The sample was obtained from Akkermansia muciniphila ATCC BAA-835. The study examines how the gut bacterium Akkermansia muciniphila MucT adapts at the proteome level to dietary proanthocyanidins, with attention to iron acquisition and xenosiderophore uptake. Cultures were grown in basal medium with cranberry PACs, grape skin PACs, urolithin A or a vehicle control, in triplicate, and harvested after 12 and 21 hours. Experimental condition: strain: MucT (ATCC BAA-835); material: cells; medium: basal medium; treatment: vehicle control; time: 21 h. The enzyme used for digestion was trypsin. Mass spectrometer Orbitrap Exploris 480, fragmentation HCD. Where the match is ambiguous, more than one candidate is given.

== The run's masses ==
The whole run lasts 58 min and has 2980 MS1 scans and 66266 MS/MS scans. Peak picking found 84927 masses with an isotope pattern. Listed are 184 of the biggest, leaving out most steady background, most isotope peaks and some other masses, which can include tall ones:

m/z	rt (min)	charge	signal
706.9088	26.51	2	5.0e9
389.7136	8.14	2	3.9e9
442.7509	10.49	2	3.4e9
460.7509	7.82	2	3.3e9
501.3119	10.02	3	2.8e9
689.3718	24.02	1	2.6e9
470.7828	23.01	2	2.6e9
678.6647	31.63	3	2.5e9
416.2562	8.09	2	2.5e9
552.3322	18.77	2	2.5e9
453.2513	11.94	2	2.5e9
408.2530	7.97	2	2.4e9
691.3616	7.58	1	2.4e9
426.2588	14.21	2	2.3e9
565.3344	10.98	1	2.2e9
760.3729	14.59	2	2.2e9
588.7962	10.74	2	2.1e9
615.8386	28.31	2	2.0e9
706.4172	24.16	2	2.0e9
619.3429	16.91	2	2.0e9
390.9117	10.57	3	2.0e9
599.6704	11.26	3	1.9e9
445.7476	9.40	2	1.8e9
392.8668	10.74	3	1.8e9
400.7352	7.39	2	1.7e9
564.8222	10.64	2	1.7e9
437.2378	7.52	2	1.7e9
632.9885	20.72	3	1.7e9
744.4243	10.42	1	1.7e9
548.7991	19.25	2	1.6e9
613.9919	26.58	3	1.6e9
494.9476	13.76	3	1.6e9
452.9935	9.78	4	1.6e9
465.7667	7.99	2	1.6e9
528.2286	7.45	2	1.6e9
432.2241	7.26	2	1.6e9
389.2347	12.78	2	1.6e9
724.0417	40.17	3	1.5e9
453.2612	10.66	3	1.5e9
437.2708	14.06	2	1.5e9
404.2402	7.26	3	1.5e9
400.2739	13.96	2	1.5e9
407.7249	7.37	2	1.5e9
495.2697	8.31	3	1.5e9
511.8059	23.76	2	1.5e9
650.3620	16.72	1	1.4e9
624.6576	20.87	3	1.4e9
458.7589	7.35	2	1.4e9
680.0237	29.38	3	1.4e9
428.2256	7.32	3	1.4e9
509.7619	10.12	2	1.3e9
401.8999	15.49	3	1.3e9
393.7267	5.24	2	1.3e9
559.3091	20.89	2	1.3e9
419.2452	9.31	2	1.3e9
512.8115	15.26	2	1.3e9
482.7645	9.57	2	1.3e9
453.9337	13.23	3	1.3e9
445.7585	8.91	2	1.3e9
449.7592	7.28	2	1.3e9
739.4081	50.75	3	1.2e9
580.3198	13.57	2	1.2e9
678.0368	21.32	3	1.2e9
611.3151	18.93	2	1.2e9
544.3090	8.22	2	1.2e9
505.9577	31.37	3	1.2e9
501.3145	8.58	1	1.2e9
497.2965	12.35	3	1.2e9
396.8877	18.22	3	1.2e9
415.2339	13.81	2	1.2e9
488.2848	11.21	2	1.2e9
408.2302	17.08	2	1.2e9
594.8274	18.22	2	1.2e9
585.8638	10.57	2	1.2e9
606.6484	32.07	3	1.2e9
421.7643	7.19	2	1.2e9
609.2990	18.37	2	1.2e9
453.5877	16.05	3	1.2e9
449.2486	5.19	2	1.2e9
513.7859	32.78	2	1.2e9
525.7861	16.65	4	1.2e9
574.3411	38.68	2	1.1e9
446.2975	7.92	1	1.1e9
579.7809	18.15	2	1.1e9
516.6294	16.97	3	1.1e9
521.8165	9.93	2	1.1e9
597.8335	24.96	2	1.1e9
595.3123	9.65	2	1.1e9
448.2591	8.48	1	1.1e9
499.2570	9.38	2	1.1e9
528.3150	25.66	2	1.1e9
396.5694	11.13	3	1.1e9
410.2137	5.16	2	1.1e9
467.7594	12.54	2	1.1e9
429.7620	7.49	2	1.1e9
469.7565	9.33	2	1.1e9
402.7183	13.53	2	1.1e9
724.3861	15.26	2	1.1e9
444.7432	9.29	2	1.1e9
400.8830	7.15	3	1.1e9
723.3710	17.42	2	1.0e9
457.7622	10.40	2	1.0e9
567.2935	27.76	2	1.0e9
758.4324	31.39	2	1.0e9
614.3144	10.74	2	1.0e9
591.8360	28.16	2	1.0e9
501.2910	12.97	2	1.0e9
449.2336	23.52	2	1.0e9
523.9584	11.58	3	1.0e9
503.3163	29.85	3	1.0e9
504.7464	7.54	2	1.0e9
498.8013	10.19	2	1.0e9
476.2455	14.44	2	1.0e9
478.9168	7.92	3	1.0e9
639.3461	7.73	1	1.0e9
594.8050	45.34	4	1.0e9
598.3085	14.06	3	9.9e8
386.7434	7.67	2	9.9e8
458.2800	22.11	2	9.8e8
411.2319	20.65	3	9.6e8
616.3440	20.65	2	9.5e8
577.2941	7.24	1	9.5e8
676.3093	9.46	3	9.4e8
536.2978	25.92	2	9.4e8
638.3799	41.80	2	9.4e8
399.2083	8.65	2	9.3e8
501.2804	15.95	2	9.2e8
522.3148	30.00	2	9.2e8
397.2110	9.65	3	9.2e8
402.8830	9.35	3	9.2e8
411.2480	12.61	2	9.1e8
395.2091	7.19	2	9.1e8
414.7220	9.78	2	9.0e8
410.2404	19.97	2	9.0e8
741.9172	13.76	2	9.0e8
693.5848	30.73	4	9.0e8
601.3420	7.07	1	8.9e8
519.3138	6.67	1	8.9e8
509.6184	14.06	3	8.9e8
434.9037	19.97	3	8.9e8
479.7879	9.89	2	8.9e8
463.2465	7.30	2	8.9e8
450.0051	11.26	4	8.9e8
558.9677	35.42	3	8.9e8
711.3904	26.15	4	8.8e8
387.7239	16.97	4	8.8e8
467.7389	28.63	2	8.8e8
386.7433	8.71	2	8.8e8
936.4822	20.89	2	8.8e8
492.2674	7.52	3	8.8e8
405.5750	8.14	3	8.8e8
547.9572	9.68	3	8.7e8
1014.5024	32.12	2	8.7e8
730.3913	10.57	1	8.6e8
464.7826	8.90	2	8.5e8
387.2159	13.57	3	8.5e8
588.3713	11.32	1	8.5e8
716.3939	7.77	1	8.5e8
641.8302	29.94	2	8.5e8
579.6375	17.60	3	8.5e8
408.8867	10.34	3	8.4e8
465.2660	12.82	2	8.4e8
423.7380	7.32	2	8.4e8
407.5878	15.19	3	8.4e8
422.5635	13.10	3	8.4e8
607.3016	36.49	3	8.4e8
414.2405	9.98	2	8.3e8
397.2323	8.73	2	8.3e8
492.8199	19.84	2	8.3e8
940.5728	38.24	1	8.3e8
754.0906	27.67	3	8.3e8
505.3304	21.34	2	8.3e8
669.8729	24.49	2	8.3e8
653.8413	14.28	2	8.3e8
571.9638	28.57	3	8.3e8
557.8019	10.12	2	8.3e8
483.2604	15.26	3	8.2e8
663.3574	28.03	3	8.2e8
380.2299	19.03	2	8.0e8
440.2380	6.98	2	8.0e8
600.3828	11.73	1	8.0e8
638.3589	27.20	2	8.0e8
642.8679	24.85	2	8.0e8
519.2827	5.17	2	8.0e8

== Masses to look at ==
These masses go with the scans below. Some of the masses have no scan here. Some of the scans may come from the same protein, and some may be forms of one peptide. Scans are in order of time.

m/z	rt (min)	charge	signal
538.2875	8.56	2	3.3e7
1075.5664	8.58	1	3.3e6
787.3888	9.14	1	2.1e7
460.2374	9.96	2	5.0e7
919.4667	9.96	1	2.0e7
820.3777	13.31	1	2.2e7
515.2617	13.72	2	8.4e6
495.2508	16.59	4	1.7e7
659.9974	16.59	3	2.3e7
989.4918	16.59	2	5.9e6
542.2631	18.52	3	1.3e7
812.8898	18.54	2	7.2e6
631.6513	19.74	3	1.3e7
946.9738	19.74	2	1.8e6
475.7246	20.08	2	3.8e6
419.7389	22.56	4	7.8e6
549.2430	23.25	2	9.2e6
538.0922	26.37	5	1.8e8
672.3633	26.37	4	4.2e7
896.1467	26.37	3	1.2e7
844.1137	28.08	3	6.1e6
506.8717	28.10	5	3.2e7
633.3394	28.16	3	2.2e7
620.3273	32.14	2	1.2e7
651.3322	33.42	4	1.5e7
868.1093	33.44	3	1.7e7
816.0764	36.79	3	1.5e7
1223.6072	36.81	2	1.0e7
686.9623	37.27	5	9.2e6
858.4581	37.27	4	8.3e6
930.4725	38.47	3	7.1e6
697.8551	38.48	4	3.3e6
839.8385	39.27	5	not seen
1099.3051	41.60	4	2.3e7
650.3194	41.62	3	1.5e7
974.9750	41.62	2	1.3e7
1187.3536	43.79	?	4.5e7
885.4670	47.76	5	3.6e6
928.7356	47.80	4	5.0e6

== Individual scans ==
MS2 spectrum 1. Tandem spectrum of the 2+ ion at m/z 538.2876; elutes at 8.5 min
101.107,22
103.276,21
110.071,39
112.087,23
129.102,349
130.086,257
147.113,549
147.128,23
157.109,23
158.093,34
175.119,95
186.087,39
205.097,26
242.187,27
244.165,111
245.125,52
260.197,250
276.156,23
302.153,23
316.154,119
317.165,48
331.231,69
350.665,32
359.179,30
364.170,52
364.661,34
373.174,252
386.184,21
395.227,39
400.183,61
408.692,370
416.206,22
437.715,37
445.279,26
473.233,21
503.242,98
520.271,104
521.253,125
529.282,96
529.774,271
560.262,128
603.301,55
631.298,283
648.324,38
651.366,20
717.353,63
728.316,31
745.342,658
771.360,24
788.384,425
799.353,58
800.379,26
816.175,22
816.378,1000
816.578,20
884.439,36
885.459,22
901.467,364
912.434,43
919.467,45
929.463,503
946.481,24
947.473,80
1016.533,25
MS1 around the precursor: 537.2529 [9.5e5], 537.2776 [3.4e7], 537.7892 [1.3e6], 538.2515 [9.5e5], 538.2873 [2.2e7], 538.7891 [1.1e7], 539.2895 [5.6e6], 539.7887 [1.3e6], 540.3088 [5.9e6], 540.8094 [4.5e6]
Ion assignments: {"147.113": "y1", "260.197": "y2", "331.231": "y3", "445.279": "y4", "919.467": "y10", "416.206": "b4", "503.242": "b5", "560.262": "b6", "631.298": "b7", "316.154": "b7++", "745.342": "b8", "373.174": "b8++", "816.378": "b9", "408.692": "b9++", "929.463": "b10", "129.102": "y1-H2O", "130.086": "y1-NH3", "242.187": "y2-H2O", "728.316": "b8-NH3", "364.170": "b8-H2O++", "364.661": "b8-NH3++", "799.353": "b9-NH3", "400.183": "b9-NH3++", "912.434": "b10-NH3", "603.301": "a7", "788.384": "a9", "901.467": "a10", "529.282": "precursor-H2O++", "529.774": "precursor-NH3++", "158.093": "internal AN-CO", "186.087": "internal AN", "101.107": "immonium K", "112.087": "immonium R-NH3"}
Top hit: RMAGSGANALK (very high)
Source protein: oligopeptidase A (Amuc_2167, B2UPU6)

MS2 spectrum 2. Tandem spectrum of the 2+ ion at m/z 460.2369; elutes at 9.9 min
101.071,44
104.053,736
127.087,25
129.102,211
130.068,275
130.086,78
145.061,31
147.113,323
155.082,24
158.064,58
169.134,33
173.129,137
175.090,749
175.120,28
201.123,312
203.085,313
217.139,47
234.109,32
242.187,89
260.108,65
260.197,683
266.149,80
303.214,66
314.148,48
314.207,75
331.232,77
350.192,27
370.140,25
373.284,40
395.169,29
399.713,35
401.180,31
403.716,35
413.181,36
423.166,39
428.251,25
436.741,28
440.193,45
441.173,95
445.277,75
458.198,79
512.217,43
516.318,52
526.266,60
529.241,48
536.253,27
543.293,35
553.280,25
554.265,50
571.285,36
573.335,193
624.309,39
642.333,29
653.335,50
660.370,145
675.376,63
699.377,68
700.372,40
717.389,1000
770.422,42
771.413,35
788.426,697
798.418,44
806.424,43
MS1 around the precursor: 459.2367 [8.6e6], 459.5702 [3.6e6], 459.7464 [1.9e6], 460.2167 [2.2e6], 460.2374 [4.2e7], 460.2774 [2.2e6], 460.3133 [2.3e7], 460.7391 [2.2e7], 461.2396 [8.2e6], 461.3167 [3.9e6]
Relative to scan 1, the neutral mass is about 156.10 Da lighter. Recurring here: that scan's y1, y2, y3 and y4. Shifted by that mass: that scan's b4 to 260.108 (b3 here).
Ion assignments: {"147.113": "y1", "260.197": "y2", "331.232": "y3", "445.277": "y4", "516.318": "y5", "573.335": "y6", "660.370": "y7", "717.389": "y8", "788.426": "y9", "203.085": "b2", "260.108": "b3", "129.102": "y1-H2O", "130.086": "y1-NH3", "242.187": "y2-H2O", "314.207": "y3-NH3", "428.251": "y4-NH3", "699.377": "y8-H2O", "350.192": "y8-H2O++", "770.422": "y9-H2O", "175.090": "a2", "145.061": "internal GS", "314.148": "internal GANA", "104.053": "immonium M"}
Top hit: MAGSGANALK (very high)
Source protein: oligopeptidase A (Amuc_2167, B2UPU6)

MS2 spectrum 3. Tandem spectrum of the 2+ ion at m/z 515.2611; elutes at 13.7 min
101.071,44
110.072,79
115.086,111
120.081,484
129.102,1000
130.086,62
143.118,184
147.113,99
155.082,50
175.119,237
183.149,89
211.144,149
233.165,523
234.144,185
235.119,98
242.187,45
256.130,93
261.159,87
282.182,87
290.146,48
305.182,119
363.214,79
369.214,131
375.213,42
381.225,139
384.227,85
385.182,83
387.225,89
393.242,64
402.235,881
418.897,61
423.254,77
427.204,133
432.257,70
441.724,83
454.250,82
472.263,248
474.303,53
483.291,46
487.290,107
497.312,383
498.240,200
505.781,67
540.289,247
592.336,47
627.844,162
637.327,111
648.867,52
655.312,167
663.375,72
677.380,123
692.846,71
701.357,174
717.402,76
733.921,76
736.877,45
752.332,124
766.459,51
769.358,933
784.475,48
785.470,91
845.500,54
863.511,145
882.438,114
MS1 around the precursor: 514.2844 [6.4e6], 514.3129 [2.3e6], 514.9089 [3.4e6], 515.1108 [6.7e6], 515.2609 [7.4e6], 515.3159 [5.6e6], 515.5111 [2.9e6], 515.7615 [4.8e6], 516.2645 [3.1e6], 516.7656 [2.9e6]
Ion assignments: {"175.119": "y1", "290.146": "y2", "427.204": "y3", "540.289": "y4", "655.312": "y5", "769.358": "y6", "385.182": "y6++", "882.438": "y7", "441.724": "y7++", "261.159": "b2", "752.332": "y6-NH3", "233.165": "a2", "110.072": "immonium H", "120.081": "immonium F"}
Top hit: FINDLHDR (very high)
Source protein: oligopeptidase A (Amuc_2167, B2UPU6)

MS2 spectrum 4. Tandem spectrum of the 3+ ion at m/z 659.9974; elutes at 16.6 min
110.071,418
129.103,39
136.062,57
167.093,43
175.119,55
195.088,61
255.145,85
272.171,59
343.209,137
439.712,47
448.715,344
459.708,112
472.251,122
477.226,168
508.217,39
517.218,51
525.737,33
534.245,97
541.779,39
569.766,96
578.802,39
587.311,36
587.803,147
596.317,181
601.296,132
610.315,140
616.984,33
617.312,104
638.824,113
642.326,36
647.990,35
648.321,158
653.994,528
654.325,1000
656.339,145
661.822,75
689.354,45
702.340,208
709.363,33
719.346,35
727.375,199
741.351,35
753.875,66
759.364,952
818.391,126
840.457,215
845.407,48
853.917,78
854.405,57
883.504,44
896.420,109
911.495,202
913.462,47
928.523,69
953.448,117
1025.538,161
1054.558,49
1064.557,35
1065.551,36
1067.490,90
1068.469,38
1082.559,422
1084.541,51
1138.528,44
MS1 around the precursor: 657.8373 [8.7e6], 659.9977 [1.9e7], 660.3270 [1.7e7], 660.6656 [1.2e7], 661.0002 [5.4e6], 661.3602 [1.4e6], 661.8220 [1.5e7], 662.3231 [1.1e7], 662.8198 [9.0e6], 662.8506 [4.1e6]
Ion assignments: {"175.119": "y1", "272.171": "y2", "343.209": "y3", "472.251": "y4", "601.296": "y5", "702.340": "y6", "759.364": "y7", "896.420": "y8", "448.715": "y8++", "953.448": "y9", "477.226": "y9++", "1067.490": "y10", "534.245": "y10++", "1138.528": "y11", "569.766": "y11++", "661.822": "y13++", "719.346": "y14++", "616.984": "y18+++", "656.339": "b6", "727.375": "b7", "840.457": "b8", "911.495": "b9", "1025.538": "b10", "1082.559": "b11", "541.779": "b11++", "610.315": "b12++", "638.824": "b13++", "689.354": "b14++", "753.875": "b15++", "818.391": "b16++", "853.917": "b17++", "255.145": "y2-NH3", "741.351": "y7-H2O", "439.712": "y8-H2O++", "525.737": "y10-NH3++", "709.363": "b7-H2O", "1064.557": "b11-H2O", "845.407": "b17-NH3++", "883.504": "a9", "1054.558": "a11", "653.994": "precursor-H2O+++", "654.325": "precursor-NH3+++", "167.093": "internal GH-CO", "195.088": "internal GH", "110.071": "immonium H", "1065.551": "b11-H2O 13C"}
Top hit: EAARLDALANGHGTEEAPR (very high)
Source protein: oligopeptidase A (Amuc_2167, B2UPU6)

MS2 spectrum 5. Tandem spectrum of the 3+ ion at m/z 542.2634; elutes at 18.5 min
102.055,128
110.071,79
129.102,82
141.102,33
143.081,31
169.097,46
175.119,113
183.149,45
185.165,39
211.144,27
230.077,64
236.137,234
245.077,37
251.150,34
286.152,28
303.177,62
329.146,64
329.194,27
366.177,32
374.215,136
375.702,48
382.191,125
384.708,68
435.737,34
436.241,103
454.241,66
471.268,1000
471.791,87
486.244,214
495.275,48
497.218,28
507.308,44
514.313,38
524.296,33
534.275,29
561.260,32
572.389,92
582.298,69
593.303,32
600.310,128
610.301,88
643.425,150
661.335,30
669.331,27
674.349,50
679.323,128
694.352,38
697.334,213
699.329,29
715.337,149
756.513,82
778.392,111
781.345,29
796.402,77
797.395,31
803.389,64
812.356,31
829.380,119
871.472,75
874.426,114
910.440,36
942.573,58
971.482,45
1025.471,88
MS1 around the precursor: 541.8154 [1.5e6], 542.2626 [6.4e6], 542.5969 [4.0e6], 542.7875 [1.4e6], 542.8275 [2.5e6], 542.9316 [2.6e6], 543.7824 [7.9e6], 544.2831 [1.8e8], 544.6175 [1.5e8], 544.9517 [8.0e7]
Ion assignments: {"175.119": "y1", "303.177": "y2", "374.215": "y3", "471.268": "y4", "236.137": "y4++", "600.310": "y5", "715.337": "y6", "829.380": "y7", "382.191": "b3", "495.275": "b4", "610.301": "b5", "697.334": "b6", "796.402": "b7", "910.440": "b8", "1025.471": "b9", "286.152": "y2-NH3", "454.241": "y4-NH3", "582.298": "y5-H2O", "812.356": "y7-NH3", "679.323": "b6-H2O", "778.392": "b7-H2O", "141.102": "internal PA-CO", "169.097": "internal PA", "230.077": "internal ND", "245.077": "internal DE", "251.150": "internal HL", "366.177": "internal HLD", "497.218": "internal MHLD", "102.055": "immonium E", "110.071": "immonium H"}
Top hit: IMHLDSVNDEPAQR (very high)
Source protein: oligopeptidase A (Amuc_2167, B2UPU6)
Apparently also in the isolation window: AAGEIAGLKVR/2 at m/z 542.83, with b2 143.081, b4 329.146, y5 572.389, y6 643.425, y7 756.513, y9 942.573

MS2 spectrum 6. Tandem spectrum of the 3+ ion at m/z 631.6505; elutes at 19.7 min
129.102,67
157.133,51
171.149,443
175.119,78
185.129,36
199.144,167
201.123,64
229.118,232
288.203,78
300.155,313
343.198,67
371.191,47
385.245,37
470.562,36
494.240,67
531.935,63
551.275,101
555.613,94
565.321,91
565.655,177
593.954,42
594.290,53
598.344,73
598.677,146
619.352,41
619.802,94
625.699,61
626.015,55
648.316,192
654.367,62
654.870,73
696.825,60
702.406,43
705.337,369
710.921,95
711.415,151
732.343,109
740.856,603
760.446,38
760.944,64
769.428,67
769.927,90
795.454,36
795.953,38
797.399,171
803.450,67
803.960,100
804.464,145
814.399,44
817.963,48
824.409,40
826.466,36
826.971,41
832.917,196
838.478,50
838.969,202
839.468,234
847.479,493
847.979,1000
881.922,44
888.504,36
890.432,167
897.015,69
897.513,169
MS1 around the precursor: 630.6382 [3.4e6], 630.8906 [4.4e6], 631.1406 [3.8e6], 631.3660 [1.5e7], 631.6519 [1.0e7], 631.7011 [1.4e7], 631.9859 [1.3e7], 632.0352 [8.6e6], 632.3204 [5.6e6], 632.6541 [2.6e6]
Ion assignments: {"175.119": "y1", "343.198": "y5++", "551.275": "y9++", "619.802": "y10++", "648.316": "y11++", "705.337": "y12++", "740.856": "y13++", "797.399": "y14++", "531.935": "y14+++", "832.917": "y15++", "555.613": "y15+++", "890.432": "y16++", "593.954": "y16+++", "229.118": "b2", "300.155": "b3", "696.825": "y12-NH3++", "732.343": "y13-NH3++", "824.409": "y15-NH3++", "881.922": "y16-NH3++", "201.123": "a2", "371.191": "internal DALA", "594.290": "y16+++ 13C"}
Top hit: LDALANGHGTEEAPRWR (very high)
Source protein: oligopeptidase A (Amuc_2167, B2UPU6)

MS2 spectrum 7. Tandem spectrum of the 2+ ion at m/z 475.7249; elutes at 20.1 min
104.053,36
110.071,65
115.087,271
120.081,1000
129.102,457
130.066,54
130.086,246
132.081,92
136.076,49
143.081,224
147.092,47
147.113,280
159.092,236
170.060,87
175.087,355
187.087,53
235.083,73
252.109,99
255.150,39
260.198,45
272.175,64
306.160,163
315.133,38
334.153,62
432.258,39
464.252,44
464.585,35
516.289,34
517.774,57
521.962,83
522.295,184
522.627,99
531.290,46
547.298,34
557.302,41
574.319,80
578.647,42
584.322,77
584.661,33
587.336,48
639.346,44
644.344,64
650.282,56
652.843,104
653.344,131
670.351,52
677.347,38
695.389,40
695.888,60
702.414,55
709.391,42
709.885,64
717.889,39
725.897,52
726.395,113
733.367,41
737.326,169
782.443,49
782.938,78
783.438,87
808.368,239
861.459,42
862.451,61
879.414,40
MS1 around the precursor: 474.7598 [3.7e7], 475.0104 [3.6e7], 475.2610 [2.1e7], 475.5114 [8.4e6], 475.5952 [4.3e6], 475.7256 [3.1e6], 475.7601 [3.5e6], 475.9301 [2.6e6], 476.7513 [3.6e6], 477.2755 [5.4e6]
Ion assignments: {"147.113": "y1", "432.258": "y3", "547.298": "y4", "737.326": "y6", "808.368": "y7", "879.414": "y8", "143.081": "b2", "129.102": "y1-H2O", "130.086": "y1-NH3", "115.087": "a2", "159.092": "immonium W"}
Top hit: AAASCDWVK (very high)
Source protein: oligopeptidase A (Amuc_2167, B2UPU6)

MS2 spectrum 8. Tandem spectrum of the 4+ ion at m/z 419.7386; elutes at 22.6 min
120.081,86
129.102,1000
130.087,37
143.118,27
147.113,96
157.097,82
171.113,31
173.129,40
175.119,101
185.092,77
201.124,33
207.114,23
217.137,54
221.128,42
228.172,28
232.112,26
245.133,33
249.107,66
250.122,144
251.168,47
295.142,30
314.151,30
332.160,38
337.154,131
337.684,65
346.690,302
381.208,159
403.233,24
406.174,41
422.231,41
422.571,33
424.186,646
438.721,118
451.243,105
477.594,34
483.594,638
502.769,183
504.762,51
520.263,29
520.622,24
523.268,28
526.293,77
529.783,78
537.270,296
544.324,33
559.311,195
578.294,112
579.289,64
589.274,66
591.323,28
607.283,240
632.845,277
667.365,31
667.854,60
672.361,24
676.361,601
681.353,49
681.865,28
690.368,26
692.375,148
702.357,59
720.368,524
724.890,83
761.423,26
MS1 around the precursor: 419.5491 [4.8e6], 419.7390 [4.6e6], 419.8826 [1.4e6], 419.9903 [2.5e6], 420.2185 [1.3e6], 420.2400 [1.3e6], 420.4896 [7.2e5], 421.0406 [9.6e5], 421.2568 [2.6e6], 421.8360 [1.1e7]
Ion assignments: {"175.119": "y1", "251.168": "y4++", "381.208": "y6++", "438.721": "y7++", "502.769": "y8++", "559.311": "y9++", "632.845": "y10++", "422.231": "y10+++", "676.361": "y11++", "451.243": "y11+++", "724.890": "y12++", "483.594": "y12+++", "526.293": "y13+++", "228.172": "b2", "667.854": "y11-NH3++", "314.151": "internal PSF-H2O", "332.160": "internal PSF", "120.081": "immonium F"}
Top hit: VKPSFLKDMEAVRR (very high)
Source protein: oligopeptidase A (Amuc_2167, B2UPU6)
Apparently also in the isolation window: TFRDSLISSCK/3 at m/z 419.55, with y1 147.113, y2 250.122, y3 337.154, y4 424.186, y5 537.270, b5 607.283, b6 720.368

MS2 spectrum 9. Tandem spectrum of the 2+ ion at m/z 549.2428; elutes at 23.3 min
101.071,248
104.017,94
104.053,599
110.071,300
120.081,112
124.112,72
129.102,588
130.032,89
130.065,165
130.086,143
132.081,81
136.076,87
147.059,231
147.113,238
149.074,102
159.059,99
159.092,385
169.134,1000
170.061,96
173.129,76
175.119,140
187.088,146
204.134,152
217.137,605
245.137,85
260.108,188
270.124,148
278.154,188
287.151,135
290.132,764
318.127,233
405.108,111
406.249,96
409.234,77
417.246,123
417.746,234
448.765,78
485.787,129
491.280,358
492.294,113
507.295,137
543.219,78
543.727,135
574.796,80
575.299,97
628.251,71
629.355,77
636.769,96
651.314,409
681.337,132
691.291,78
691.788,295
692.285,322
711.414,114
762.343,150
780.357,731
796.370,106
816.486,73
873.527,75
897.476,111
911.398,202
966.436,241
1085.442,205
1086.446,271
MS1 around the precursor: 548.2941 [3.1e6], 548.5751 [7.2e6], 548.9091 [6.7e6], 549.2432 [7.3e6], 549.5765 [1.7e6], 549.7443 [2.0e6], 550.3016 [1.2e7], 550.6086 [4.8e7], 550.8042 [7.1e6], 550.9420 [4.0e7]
Ion assignments: {"147.113": "y1", "204.134": "y2", "651.314": "y7", "780.357": "y8", "966.436": "y9", "318.127": "b2", "129.102": "y1-H2O", "130.086": "y1-NH3", "762.343": "y8-H2O", "290.132": "a2", "104.053": "immonium M", "159.092": "immonium W"}
Top hit: MWEGSCSIGK (very high)
Source protein: oligopeptidase A (Amuc_2167, B2UPU6)

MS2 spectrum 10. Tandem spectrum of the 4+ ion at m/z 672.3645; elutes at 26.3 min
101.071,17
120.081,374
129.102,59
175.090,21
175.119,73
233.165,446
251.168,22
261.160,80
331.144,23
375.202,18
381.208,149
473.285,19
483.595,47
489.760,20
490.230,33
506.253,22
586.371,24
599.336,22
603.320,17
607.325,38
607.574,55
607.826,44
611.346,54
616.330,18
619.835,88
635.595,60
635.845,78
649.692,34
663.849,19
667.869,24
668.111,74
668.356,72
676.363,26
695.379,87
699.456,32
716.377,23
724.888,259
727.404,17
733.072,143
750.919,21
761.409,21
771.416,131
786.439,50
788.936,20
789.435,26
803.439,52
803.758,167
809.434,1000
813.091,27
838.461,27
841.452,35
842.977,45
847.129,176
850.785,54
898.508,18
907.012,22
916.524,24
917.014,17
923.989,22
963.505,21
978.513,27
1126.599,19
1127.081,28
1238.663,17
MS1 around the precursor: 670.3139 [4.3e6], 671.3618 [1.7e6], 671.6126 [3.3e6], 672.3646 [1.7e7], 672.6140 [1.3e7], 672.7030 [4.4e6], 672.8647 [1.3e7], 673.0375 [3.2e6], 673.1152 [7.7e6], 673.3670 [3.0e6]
Against scan 8, this peptide measures about 1010.50 Da heavier. The peaks in common include scan 8's y1, y4++, y6++, y11++, y12++ and y12+++. Moved by the same mass: that scan's b2 to 1238.663 (b10 here).
Ion assignments: {"175.119": "y1", "251.168": "y4++", "761.409": "y6", "381.208": "y6++", "676.363": "y11++", "724.888": "y12++", "483.595": "y12+++", "788.936": "y13++", "916.524": "y15++", "611.346": "y15+++", "649.692": "y16+++", "695.379": "y17+++", "733.072": "y18+++", "771.416": "y19+++", "809.434": "y20+++", "607.325": "y20++++", "847.129": "y21+++", "635.595": "y21++++", "261.160": "b2", "375.202": "b3", "490.230": "b4", "603.320": "b5", "506.253": "b8++", "1238.663": "b10", "619.835": "b10++", "668.356": "b11++", "716.377": "y12-NH3++", "233.165": "a2", "668.111": "precursor-NH3++++", "120.081": "immonium F", "607.574": "y20++++ 13C", "607.826": "y20++++ 13C2", "635.845": "y21++++ 13C", "789.435": "y13++ 13C"}
Top hit: FINDLHDRVKPSFLKDMEAVRR (very high)
Source protein: oligopeptidase A (Amuc_2167, B2UPU6)

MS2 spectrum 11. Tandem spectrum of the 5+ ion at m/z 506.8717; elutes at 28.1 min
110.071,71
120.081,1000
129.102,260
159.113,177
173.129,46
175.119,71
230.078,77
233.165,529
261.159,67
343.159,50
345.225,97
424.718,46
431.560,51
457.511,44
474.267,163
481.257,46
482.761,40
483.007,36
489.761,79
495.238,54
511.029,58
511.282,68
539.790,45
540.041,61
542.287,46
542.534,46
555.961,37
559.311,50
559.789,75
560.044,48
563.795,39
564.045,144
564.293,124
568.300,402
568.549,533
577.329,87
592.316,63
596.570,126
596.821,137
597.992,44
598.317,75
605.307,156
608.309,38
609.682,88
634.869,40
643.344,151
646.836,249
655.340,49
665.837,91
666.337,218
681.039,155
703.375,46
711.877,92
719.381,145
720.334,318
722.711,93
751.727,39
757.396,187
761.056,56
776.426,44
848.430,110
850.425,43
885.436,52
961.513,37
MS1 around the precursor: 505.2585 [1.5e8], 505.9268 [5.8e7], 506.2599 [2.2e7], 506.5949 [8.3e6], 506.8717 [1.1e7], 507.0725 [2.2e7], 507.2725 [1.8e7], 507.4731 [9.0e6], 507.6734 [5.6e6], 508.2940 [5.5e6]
Relative to scan 10, this peptide measures about 156.11 Da lighter. Recurring here: that scan's b2 and y1. Moved by the same mass, divided by the ion's charge: scan 10's y6 to 605.307 (y5 here), y12++ to 646.836 (y11++ here), y12+++ to 431.560 (y11+++ here), y15+++ to 559.311 (y14+++ here), y17+++ to 643.344 (y16+++ here).
Ion assignments: {"175.119": "y1", "345.225": "y3", "474.267": "y4", "605.307": "y5", "720.334": "y6", "848.430": "y7", "424.718": "y7++", "961.513": "y8", "481.257": "y8++", "646.836": "y11++", "431.560": "y11+++", "559.311": "y14+++", "643.344": "y16+++", "681.039": "y17+++", "719.381": "y18+++", "757.396": "y19+++", "261.159": "b2", "711.877": "b12++", "233.165": "a2", "230.078": "internal ND", "343.159": "internal IND", "110.071": "immonium H", "120.081": "immonium F"}
Top hit: FINDLHDRVKPSFLKDMEAVR (very high)
Source protein: oligopeptidase A (Amuc_2167, B2UPU6)

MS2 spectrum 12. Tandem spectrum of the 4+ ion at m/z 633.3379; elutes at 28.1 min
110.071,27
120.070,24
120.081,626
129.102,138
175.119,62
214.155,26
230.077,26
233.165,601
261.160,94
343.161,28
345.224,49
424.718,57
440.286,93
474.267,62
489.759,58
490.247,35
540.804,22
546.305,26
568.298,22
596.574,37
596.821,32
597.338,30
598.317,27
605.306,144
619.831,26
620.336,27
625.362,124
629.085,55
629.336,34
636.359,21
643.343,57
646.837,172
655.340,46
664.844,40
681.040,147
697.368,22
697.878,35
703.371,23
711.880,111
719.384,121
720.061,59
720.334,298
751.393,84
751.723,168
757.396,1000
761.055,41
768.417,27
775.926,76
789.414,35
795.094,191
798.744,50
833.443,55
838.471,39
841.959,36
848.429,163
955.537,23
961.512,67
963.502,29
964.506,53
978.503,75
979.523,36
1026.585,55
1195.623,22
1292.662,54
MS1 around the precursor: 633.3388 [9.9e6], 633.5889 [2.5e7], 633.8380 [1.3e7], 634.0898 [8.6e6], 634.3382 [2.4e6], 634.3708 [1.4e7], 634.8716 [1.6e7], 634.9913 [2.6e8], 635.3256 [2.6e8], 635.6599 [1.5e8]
The same neutral mass as scan 11, at another charge and at about the same time. Shared peaks include that scan's y7, y7++, y8, y11++, y16+++, y17+++, y18+++ and y19+++.
Ion assignments: {"175.119": "y1", "345.224": "y3", "474.267": "y4", "605.306": "y5", "720.334": "y6", "848.429": "y7", "424.718": "y7++", "961.512": "y8", "1195.623": "y10", "598.317": "y10++", "1292.662": "y11", "646.837": "y11++", "838.471": "y14++", "964.506": "y16++", "643.343": "y16+++", "681.040": "y17+++", "719.384": "y18+++", "757.396": "y19+++", "568.298": "y19++++", "795.094": "y20+++", "261.160": "b2", "619.831": "b10++", "711.880": "b12++", "841.959": "b14++", "963.502": "b16++", "703.371": "b12-NH3++", "833.443": "b14-NH3++", "233.165": "a2", "629.085": "precursor-NH3++++", "230.077": "internal ND", "343.161": "internal IND", "110.071": "immonium H", "120.081": "immonium F", "620.336": "b10++ 13C", "629.336": "precursor-NH3++++ 13C"}
Top hit: FINDLHDRVKPSFLKDMEAVR (very high)
Source protein: oligopeptidase A (Amuc_2167, B2UPU6)

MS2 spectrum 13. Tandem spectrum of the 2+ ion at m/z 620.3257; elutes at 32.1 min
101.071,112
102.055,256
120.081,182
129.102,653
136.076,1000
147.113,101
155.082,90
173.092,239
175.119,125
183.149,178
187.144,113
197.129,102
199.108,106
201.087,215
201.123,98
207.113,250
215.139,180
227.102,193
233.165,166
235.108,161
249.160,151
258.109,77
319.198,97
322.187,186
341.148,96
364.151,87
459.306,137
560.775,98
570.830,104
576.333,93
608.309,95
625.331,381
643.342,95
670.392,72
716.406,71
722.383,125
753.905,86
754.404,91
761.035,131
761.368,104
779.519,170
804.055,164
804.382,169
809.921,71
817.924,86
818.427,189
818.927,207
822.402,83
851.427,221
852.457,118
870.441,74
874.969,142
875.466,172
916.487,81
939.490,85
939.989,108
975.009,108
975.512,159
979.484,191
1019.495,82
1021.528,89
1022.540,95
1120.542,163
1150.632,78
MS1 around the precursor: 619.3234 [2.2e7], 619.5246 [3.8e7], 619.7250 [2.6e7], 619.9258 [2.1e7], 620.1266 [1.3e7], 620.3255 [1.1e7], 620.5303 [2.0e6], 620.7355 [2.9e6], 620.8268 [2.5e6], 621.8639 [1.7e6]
Ion assignments: {"175.119": "y1", "322.187": "y2", "722.383": "y6", "851.427": "y7", "979.484": "y8", "233.165": "a2", "101.071": "immonium Q", "102.055": "immonium E", "120.081": "immonium F"}
Top hit: FIQETLADFR (high)
Source protein: oligopeptidase A (Amuc_2167, B2UPU6)

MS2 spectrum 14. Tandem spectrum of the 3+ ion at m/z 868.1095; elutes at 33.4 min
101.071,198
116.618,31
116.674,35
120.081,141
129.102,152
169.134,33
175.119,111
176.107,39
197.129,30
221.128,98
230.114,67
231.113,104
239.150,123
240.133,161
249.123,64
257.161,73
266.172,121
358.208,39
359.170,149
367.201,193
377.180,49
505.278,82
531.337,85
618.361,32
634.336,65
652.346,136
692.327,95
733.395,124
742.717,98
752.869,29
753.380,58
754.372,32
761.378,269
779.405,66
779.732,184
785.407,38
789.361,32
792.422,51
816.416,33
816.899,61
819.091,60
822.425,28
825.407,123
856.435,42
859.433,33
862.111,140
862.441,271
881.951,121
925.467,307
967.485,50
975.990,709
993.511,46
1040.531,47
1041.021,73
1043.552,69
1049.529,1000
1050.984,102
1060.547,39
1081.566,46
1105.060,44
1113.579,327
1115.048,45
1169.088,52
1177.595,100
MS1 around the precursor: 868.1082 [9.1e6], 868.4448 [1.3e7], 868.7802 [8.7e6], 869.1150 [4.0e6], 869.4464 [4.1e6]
Ion assignments: {"175.119": "y1", "531.337": "y4", "266.172": "y4++", "733.395": "y6", "367.201": "y6++", "761.378": "y13++", "825.407": "y14++", "881.951": "y15++", "925.467": "y16++", "975.990": "y17++", "1049.529": "y18++", "1113.579": "y19++", "742.717": "y19+++", "1177.595": "y20++", "785.407": "y20+++", "819.091": "y21+++", "249.123": "b2", "377.180": "b3", "505.278": "b4", "652.346": "b5", "1081.566": "b9", "752.869": "y13-NH3++", "816.899": "y14-NH3++", "967.485": "y17-NH3++", "1105.060": "y19-NH3++", "1169.088": "y20-NH3++", "231.113": "b2-H2O", "359.170": "b3-H2O", "634.336": "b5-H2O", "221.128": "a2", "862.111": "precursor-H2O+++", "862.441": "precursor-NH3+++", "169.134": "internal PV-CO", "197.129": "internal PV", "230.114": "internal TQ", "257.161": "internal QK", "358.208": "internal TQK", "101.071": "immonium Q", "120.081": "immonium F"}
Top hit: FTQKFTSLQPVMQFADSDSLRR (very high)
Source protein: oligopeptidase A (Amuc_2167, B2UPU6)

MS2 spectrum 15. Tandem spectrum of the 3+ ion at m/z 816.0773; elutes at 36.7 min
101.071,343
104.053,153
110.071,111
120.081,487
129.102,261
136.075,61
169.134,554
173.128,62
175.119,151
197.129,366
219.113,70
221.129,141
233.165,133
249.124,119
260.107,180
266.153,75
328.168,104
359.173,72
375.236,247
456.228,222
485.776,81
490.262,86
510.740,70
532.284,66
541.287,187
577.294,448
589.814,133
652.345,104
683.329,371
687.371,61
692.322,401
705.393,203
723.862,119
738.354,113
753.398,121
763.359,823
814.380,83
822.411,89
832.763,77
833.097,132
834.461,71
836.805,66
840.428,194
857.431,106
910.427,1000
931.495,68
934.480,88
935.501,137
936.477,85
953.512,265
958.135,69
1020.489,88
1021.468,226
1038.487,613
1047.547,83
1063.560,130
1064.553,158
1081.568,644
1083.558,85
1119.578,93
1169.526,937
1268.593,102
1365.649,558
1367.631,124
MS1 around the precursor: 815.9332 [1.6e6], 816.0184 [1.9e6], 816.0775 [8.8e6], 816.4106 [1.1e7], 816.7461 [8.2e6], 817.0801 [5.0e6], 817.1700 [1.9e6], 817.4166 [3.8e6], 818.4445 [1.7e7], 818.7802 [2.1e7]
Compared with scan 14, the neutral mass is about 156.10 Da lighter. The peaks in common include scan 14's b2, b5, b9 and y1. Shifted by that mass, divided by the ion's charge: that scan's y4 to 375.236 (y3 here), y6 to 577.294 (y5 here), y13++ to 683.329 (y12++ here).
Ion assignments: {"175.119": "y1", "375.236": "y3", "490.262": "y4", "577.294": "y5", "692.322": "y6", "763.359": "y7", "910.427": "y8", "1038.487": "y9", "1169.526": "y10", "1268.593": "y11", "1365.649": "y12", "683.329": "y12++", "249.124": "b2", "652.345": "b5", "753.398": "b6", "840.428": "b7", "953.512": "b8", "1081.568": "b9", "541.287": "b9++", "589.814": "b10++", "1021.468": "y9-NH3", "510.740": "y9-H2O++", "738.354": "y13-H2O++", "359.173": "b3-H2O", "822.411": "b7-H2O", "935.501": "b8-H2O", "936.477": "b8-NH3", "1063.560": "b9-H2O", "532.284": "b9-H2O++", "221.129": "a2", "169.134": "internal PV-CO", "197.129": "internal PV", "219.113": "internal FA", "260.107": "internal MQ", "328.168": "internal PVM", "456.228": "internal QPVM", "101.071": "immonium Q", "104.053": "immonium M", "120.081": "immonium F"}
Top hit: FTQKFTSLQPVMQFADSDSLR (very high)
Source protein: oligopeptidase A (Amuc_2167, B2UPU6)

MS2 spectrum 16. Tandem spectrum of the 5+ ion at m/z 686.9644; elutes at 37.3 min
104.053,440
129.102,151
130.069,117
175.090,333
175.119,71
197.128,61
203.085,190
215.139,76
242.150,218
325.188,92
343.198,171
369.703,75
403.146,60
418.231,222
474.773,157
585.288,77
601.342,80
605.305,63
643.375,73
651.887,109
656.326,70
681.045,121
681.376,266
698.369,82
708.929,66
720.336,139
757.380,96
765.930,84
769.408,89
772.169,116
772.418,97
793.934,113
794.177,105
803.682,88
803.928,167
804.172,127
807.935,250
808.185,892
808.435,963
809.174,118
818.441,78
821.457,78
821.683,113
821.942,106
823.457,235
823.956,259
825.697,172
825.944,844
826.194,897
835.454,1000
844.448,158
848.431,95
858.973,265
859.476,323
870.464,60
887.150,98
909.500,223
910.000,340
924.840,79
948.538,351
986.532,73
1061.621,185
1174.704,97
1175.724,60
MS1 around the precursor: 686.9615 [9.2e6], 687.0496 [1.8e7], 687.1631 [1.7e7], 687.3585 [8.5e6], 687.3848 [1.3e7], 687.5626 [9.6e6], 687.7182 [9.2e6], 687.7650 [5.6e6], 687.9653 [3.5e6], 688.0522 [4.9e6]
Compared with scan 12, the neutral mass is about 900.46 Da heavier. Recurring here: that scan's y1, y5, y6, y7, y17+++ and y19+++.
Ion assignments: {"175.119": "y1", "605.305": "y5", "720.336": "y6", "848.431": "y7", "681.045": "y17+++", "757.380": "y19+++", "203.085": "b2", "175.090": "a2", "104.053": "immonium M", "681.376": "y17+++ 13C"}
Top hit: MAGSGANALKFINDLHDRVKPSFLKDMEAVR (low)
Source protein: oligopeptidase A (Amuc_2167, B2UPU6), if the peptide is right

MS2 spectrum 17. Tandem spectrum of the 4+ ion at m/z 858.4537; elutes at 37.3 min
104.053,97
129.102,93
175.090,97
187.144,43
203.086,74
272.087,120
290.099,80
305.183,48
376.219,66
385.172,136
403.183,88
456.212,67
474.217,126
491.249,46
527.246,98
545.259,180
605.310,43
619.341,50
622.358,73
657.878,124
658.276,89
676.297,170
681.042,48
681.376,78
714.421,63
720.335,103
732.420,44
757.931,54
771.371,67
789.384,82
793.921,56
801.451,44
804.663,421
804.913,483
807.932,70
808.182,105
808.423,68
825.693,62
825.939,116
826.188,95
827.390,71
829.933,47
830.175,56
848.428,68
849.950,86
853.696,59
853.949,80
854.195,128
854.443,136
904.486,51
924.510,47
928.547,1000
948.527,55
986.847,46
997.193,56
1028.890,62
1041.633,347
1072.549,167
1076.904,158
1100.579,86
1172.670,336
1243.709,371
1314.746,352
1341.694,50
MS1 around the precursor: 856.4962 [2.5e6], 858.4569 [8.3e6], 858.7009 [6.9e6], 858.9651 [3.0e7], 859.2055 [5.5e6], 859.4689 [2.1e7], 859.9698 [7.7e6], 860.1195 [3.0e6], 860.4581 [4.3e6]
Against scan 12, this peptide measures about 900.46 Da heavier. Recurring here: scan 12's y5, y6, y7 and y17+++.
Ion assignments: {"605.310": "y5", "720.335": "y6", "848.428": "y7", "681.042": "y17+++", "924.510": "y23+++", "1028.890": "y27+++", "1076.904": "y29+++", "807.932": "y29++++", "1100.579": "y30+++", "825.693": "y30++++", "203.086": "b2", "904.486": "b25+++", "175.090": "a2", "853.949": "precursor-H2O++++", "854.195": "precursor-NH3++++", "104.053": "immonium M", "681.376": "y17+++ 13C", "808.182": "y29++++ 13C", "825.939": "y30++++ 13C", "826.188": "y30++++ 13C2", "854.443": "precursor-NH3++++ 13C"}
Top hit: MAGSGANALKFINDLHDRVKPSFLKDMEAVR (high)
Source protein: oligopeptidase A (Amuc_2167, B2UPU6)
Apparently also in the isolation window: DSSIAAMLPVLKDASAK/2 at m/z 858.97, with b3 290.099, y3 305.183, y4 376.219, b4 403.183, y5 491.249, b6 545.259, y6 619.341, b7 676.297, b8 789.384, y9 928.547, y10 1041.633, y11 1172.670, y12 1243.709, y13 1314.746

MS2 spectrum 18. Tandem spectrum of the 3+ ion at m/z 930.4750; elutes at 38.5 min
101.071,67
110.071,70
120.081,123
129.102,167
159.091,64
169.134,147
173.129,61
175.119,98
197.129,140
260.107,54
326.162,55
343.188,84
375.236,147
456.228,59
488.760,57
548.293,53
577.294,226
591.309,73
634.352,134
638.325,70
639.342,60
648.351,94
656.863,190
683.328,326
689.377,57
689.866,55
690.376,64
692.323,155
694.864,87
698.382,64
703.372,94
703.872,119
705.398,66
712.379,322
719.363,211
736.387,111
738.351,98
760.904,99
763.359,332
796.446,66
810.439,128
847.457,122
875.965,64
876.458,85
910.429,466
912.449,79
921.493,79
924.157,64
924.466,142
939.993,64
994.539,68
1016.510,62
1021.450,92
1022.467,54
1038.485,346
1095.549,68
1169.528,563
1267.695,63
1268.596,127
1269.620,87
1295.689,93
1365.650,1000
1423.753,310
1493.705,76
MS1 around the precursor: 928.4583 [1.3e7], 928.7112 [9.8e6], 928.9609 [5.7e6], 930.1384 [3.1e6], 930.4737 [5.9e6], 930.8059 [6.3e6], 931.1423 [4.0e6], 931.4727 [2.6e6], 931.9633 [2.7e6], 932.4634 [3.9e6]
Ion assignments: {"175.119": "y1", "375.236": "y3", "577.294": "y5", "692.323": "y6", "763.359": "y7", "910.429": "y8", "1038.485": "y9", "1169.528": "y10", "1268.596": "y11", "1365.650": "y12", "683.328": "y12++", "1493.705": "y13", "343.188": "b2", "591.309": "b4", "719.363": "b5", "847.457": "b6", "548.293": "b8++", "1295.689": "b10", "648.351": "b10++", "1423.753": "b11", "712.379": "b11++", "760.904": "b12++", "810.439": "b13++", "875.965": "b14++", "939.993": "b15++", "738.351": "y13-H2O++", "326.162": "b2-NH3", "488.760": "b7-H2O++", "639.342": "b10-H2O++", "703.372": "b11-H2O++", "703.872": "b11-NH3++", "1267.695": "a10", "924.466": "precursor-NH3+++", "169.134": "internal PV-CO", "197.129": "internal PV", "260.107": "internal MQ", "456.228": "internal QPVM", "101.071": "immonium Q", "120.081": "immonium F", "159.091": "immonium W"}
Top hit: WRFTQKFTSLQPVMQFADSDSLR picked at isotope +1 (very high)
Source protein: oligopeptidase A (Amuc_2167, B2UPU6)

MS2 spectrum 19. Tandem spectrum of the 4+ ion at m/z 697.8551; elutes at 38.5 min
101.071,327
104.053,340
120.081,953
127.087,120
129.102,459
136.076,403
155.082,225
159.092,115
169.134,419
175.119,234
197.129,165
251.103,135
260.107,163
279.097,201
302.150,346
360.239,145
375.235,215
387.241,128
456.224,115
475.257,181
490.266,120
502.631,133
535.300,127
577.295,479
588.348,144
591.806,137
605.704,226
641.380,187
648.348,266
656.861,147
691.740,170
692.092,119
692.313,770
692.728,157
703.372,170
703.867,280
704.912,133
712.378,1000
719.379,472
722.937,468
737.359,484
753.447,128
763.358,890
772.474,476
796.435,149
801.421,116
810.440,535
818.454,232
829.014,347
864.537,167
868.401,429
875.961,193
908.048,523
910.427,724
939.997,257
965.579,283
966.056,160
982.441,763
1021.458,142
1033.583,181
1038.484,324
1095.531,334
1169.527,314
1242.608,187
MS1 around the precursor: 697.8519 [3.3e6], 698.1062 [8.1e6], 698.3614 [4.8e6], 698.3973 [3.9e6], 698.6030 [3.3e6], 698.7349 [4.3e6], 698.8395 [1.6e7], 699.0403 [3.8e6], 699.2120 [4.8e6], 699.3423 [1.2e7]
Relative to scan 15, this peptide measures about 342.18 Da heavier. Recurring here: that scan's y1, y3, y5, y7, y8, y9 and y10. Moved by the same mass, divided by the ion's charge: scan 15's b9++ to 712.378 (b11++ here).
Ion assignments: {"175.119": "y1", "375.235": "y3", "577.295": "y5", "763.358": "y7", "910.427": "y8", "1038.484": "y9", "1169.527": "y10", "591.806": "b9++", "648.348": "b10++", "712.378": "b11++", "475.257": "b11+++", "810.440": "b13++", "875.961": "b14++", "939.997": "b15++", "1021.458": "y9-NH3", "703.372": "b11-H2O++", "703.867": "b11-NH3++", "169.134": "internal PV-CO", "197.129": "internal PV", "260.107": "internal MQ", "101.071": "immonium Q", "104.053": "immonium M", "120.081": "immonium F", "159.092": "immonium W"}
Top hit: WRFTQKFTSLQPVMQFADSDSLR (very high)
Source protein: oligopeptidase A (Amuc_2167, B2UPU6)
Apparently also in the isolation window: GPFLNMSDFVNR/2 at m/z 698.84, with b2 155.082, b3 302.150, y4 535.300, y6 737.359, y7 868.401, y8 982.441, y9 1095.531

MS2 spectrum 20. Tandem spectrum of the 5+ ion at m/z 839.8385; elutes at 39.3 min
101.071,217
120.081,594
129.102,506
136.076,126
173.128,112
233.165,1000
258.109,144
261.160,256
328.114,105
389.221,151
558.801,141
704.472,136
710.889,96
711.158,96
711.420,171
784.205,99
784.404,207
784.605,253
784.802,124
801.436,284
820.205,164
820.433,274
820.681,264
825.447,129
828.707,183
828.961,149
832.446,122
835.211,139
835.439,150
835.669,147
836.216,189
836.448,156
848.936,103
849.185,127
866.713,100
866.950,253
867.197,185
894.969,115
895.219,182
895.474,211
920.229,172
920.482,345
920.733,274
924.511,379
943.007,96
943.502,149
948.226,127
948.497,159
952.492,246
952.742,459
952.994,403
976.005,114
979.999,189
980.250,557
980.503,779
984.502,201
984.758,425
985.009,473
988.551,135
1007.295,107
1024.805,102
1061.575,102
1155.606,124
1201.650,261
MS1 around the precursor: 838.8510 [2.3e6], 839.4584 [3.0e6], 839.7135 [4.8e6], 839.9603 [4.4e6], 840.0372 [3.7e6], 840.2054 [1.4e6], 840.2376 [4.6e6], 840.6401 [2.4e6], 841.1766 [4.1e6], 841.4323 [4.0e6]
Ion assignments: {"704.472": "y6", "924.511": "y16++", "988.551": "y17++", "1201.650": "y21++", "801.436": "y21+++", "261.160": "b2", "389.221": "b3", "129.102": "y1-H2O", "233.165": "a2", "836.448": "precursor-NH3^5", "328.114": "internal PDD", "101.071": "immonium Q", "120.081": "immonium F", "136.076": "immonium Y"}
Top hit: FIQETLADFRESGADLPDDVKPEYAEIEAQLSLKTKK (low)
Source protein: oligopeptidase A (Amuc_2167, B2UPU6), if the peptide is right

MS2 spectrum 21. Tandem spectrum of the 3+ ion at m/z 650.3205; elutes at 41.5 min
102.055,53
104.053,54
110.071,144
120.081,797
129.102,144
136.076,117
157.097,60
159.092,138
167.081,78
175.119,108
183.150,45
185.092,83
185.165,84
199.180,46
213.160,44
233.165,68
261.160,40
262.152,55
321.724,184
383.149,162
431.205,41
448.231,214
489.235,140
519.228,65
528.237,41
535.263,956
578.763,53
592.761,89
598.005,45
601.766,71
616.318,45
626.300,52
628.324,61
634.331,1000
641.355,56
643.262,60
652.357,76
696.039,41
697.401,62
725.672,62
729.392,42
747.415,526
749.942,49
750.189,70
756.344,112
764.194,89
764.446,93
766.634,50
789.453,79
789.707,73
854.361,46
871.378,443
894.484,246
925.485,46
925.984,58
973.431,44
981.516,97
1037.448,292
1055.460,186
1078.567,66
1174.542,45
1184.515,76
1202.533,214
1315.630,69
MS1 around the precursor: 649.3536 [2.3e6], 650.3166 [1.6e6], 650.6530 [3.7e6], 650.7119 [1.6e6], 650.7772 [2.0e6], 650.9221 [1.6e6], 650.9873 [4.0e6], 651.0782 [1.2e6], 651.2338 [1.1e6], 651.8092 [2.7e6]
Ion assignments: {"175.119": "y1", "262.152": "y2", "448.231": "y3", "535.263": "y4", "634.331": "y5", "747.415": "y6", "894.484": "y7", "981.516": "y8", "1078.567": "y9", "383.149": "b3", "643.262": "b5", "756.344": "b6", "871.378": "b7", "1055.460": "b9", "528.237": "b9++", "1202.533": "b10", "601.766": "b10++", "431.205": "y3-NH3", "616.318": "y5-H2O", "1037.448": "b9-H2O", "519.228": "b9-H2O++", "1184.515": "b10-H2O", "592.761": "b10-H2O++", "1174.542": "a10", "157.097": "internal PS-CO", "167.081": "internal PS-H2O", "185.092": "internal PS", "185.165": "internal LV-CO", "213.160": "internal LV", "233.165": "internal FL-CO", "261.160": "internal FL", "489.235": "internal PYLD", "104.053": "immonium M", "110.071": "immonium H", "120.081": "immonium F", "136.076": "immonium Y", "159.092": "immonium W"}
Top hit: MNHPYLDPSFLVSWSR (very high)
Source protein: oligopeptidase A (Amuc_2167, B2UPU6)

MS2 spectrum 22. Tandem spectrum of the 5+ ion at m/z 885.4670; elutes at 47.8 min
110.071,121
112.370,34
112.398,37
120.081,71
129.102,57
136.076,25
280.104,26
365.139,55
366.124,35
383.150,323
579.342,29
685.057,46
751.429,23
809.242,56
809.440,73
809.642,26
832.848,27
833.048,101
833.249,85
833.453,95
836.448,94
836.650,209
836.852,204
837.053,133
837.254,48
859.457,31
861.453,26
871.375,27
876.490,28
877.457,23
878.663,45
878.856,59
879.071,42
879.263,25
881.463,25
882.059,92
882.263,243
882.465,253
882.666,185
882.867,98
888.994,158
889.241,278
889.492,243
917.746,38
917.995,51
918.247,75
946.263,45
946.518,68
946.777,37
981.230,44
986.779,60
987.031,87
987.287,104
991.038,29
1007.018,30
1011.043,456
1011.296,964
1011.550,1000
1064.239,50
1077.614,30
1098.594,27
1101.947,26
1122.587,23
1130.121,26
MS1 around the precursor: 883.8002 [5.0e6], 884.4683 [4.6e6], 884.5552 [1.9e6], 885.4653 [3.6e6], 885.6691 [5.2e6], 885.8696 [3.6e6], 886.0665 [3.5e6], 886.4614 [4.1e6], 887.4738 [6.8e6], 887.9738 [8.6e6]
Ion assignments: {"579.342": "y10++", "685.057": "y18+++", "836.448": "y36^5", "383.150": "b3", "871.375": "b7", "365.139": "b3-H2O", "366.124": "b3-NH3", "882.059": "precursor-NH3^5", "110.071": "immonium H", "120.081": "immonium F", "136.076": "immonium Y", "836.650": "y36^5 13C", "836.852": "y36^5 13C2", "837.053": "y36^5 13C3", "882.263": "precursor-NH3^5 13C", "882.465": "precursor-NH3^5 13C2", "882.666": "precursor-NH3^5 13C3"}
Top hit: MNHPYLDPSFLVSWSRLTPEAIRPDITEAISRAKENIR (low)
Source protein: oligopeptidase A (Amuc_2167, B2UPU6), if the peptide is right

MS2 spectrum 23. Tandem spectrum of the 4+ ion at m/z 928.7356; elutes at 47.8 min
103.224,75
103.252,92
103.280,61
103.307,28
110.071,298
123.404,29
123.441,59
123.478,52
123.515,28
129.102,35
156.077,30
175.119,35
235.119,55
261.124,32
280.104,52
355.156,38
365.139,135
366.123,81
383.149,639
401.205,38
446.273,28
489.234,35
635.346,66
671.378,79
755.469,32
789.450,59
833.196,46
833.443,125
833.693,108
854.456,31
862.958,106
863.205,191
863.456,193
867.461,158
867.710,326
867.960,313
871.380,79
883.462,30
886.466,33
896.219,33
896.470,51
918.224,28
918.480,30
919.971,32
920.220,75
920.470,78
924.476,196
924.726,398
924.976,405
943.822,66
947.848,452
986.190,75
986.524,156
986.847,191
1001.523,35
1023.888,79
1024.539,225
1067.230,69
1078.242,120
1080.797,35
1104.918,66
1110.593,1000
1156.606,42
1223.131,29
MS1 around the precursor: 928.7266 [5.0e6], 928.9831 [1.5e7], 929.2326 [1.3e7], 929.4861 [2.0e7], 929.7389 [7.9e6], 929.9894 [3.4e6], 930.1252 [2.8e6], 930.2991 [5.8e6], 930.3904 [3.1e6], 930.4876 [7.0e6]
Relative to scan 21, this peptide measures about 1762.97 Da heavier. The peaks in common include that scan's b3, b7 and y1.
Ion assignments: {"175.119": "y1", "446.273": "y4", "789.450": "y7", "1001.523": "y9", "671.378": "y12++", "947.848": "y25+++", "986.190": "y26+++", "1023.888": "y27+++", "1078.242": "y28+++", "1110.593": "y29+++", "833.196": "y29++++", "867.461": "y30++++", "383.149": "b3", "871.380": "b7", "886.466": "y8-H2O", "365.139": "b3-H2O", "366.123": "b3-NH3", "355.156": "a3", "924.476": "precursor-NH3++++", "235.119": "internal HP", "261.124": "internal PY", "401.205": "internal EAIS", "489.234": "internal PYLD", "110.071": "immonium H", "833.443": "y29++++ 13C", "833.693": "y29++++ 13C2", "867.710": "y30++++ 13C", "867.960": "y30++++ 13C2", "924.726": "precursor-NH3++++ 13C", "924.976": "precursor-NH3++++ 13C2", "986.524": "y26+++ 13C"}
Top hit: MNHPYLDPSFLVSWSRLTPEAIRPDITEAISR (high)
Source protein: oligopeptidase A (Amuc_2167, B2UPU6)

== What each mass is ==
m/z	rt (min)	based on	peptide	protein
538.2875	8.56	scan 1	RMAGSGANALK	oligopeptidase A (B2UPU6)
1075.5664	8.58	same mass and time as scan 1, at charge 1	RMAGSGANALK	oligopeptidase A (B2UPU6)
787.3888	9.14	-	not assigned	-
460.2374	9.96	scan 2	MAGSGANALK	oligopeptidase A (B2UPU6)
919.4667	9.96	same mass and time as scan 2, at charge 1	MAGSGANALK	oligopeptidase A (B2UPU6)
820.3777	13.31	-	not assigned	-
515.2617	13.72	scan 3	FINDLHDR	oligopeptidase A (B2UPU6)
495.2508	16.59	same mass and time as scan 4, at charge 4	EAARLDALANGHGTEEAPR	oligopeptidase A (B2UPU6)
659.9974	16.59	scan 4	EAARLDALANGHGTEEAPR	oligopeptidase A (B2UPU6)
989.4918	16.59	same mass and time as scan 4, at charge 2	EAARLDALANGHGTEEAPR	oligopeptidase A (B2UPU6)
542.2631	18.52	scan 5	IMHLDSVNDEPAQR	oligopeptidase A (B2UPU6)
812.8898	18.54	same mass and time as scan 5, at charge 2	IMHLDSVNDEPAQR	oligopeptidase A (B2UPU6)
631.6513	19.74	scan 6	LDALANGHGTEEAPRWR	oligopeptidase A (B2UPU6)
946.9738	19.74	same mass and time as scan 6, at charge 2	LDALANGHGTEEAPRWR	oligopeptidase A (B2UPU6)
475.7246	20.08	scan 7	AAASCDWVK	oligopeptidase A (B2UPU6)
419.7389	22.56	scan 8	VKPSFLKDMEAVRR	oligopeptidase A (B2UPU6)
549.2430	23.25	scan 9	MWEGSCSIGK	oligopeptidase A (B2UPU6)
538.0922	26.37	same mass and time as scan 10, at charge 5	FINDLHDRVKPSFLKDMEAVRR	oligopeptidase A (B2UPU6)
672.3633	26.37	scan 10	FINDLHDRVKPSFLKDMEAVRR	oligopeptidase A (B2UPU6)
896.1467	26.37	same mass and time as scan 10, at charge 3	FINDLHDRVKPSFLKDMEAVRR	oligopeptidase A (B2UPU6)
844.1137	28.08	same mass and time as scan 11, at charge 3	FINDLHDRVKPSFLKDMEAVR	oligopeptidase A (B2UPU6)
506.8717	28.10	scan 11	FINDLHDRVKPSFLKDMEAVR	oligopeptidase A (B2UPU6)
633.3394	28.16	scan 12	FINDLHDRVKPSFLKDMEAVR	oligopeptidase A (B2UPU6)
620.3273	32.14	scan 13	FIQETLADFR	oligopeptidase A (B2UPU6)
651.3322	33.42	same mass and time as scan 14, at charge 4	FTQKFTSLQPVMQFADSDSLRR	oligopeptidase A (B2UPU6)
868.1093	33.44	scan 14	FTQKFTSLQPVMQFADSDSLRR	oligopeptidase A (B2UPU6)
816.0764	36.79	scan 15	FTQKFTSLQPVMQFADSDSLR	oligopeptidase A (B2UPU6)
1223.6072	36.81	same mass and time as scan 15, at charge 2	FTQKFTSLQPVMQFADSDSLR	oligopeptidase A (B2UPU6)
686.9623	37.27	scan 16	MAGSGANALKFINDLHDRVKPSFLKDMEAVR (uncertain)	oligopeptidase A (B2UPU6), if the peptide is right
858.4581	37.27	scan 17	MAGSGANALKFINDLHDRVKPSFLKDMEAVR	oligopeptidase A (B2UPU6)
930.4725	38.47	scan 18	WRFTQKFTSLQPVMQFADSDSLR picked at isotope +1	oligopeptidase A (B2UPU6)
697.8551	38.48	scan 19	WRFTQKFTSLQPVMQFADSDSLR	oligopeptidase A (B2UPU6)
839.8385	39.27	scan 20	FIQETLADFRESGADLPDDVKPEYAEIEAQLSLKTKK (uncertain)	oligopeptidase A (B2UPU6), if the peptide is right
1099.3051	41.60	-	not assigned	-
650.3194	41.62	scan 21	MNHPYLDPSFLVSWSR	oligopeptidase A (B2UPU6)
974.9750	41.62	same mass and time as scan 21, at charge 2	MNHPYLDPSFLVSWSR	oligopeptidase A (B2UPU6)
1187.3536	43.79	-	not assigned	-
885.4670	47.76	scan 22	MNHPYLDPSFLVSWSRLTPEAIRPDITEAISRAKENIR (uncertain)	oligopeptidase A (B2UPU6), if the peptide is right
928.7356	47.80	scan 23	MNHPYLDPSFLVSWSRLTPEAIRPDITEAISR	oligopeptidase A (B2UPU6)

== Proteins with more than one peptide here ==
- Scans 1, 2, 3, 4, 5, 6, 7, 8, 9, 10, 11, 12, 13, 14, 15, 17, 18, 19, 21 and 23: 18 peptides of oligopeptidase A (Amuc_2167, B2UPU6). These scans cover residues 1-32, 71-84, 113-121, 130-139, 197-239, 241-250 and 287-319 of its 700 residues. Scans 16, 20 and 22 may belong here too.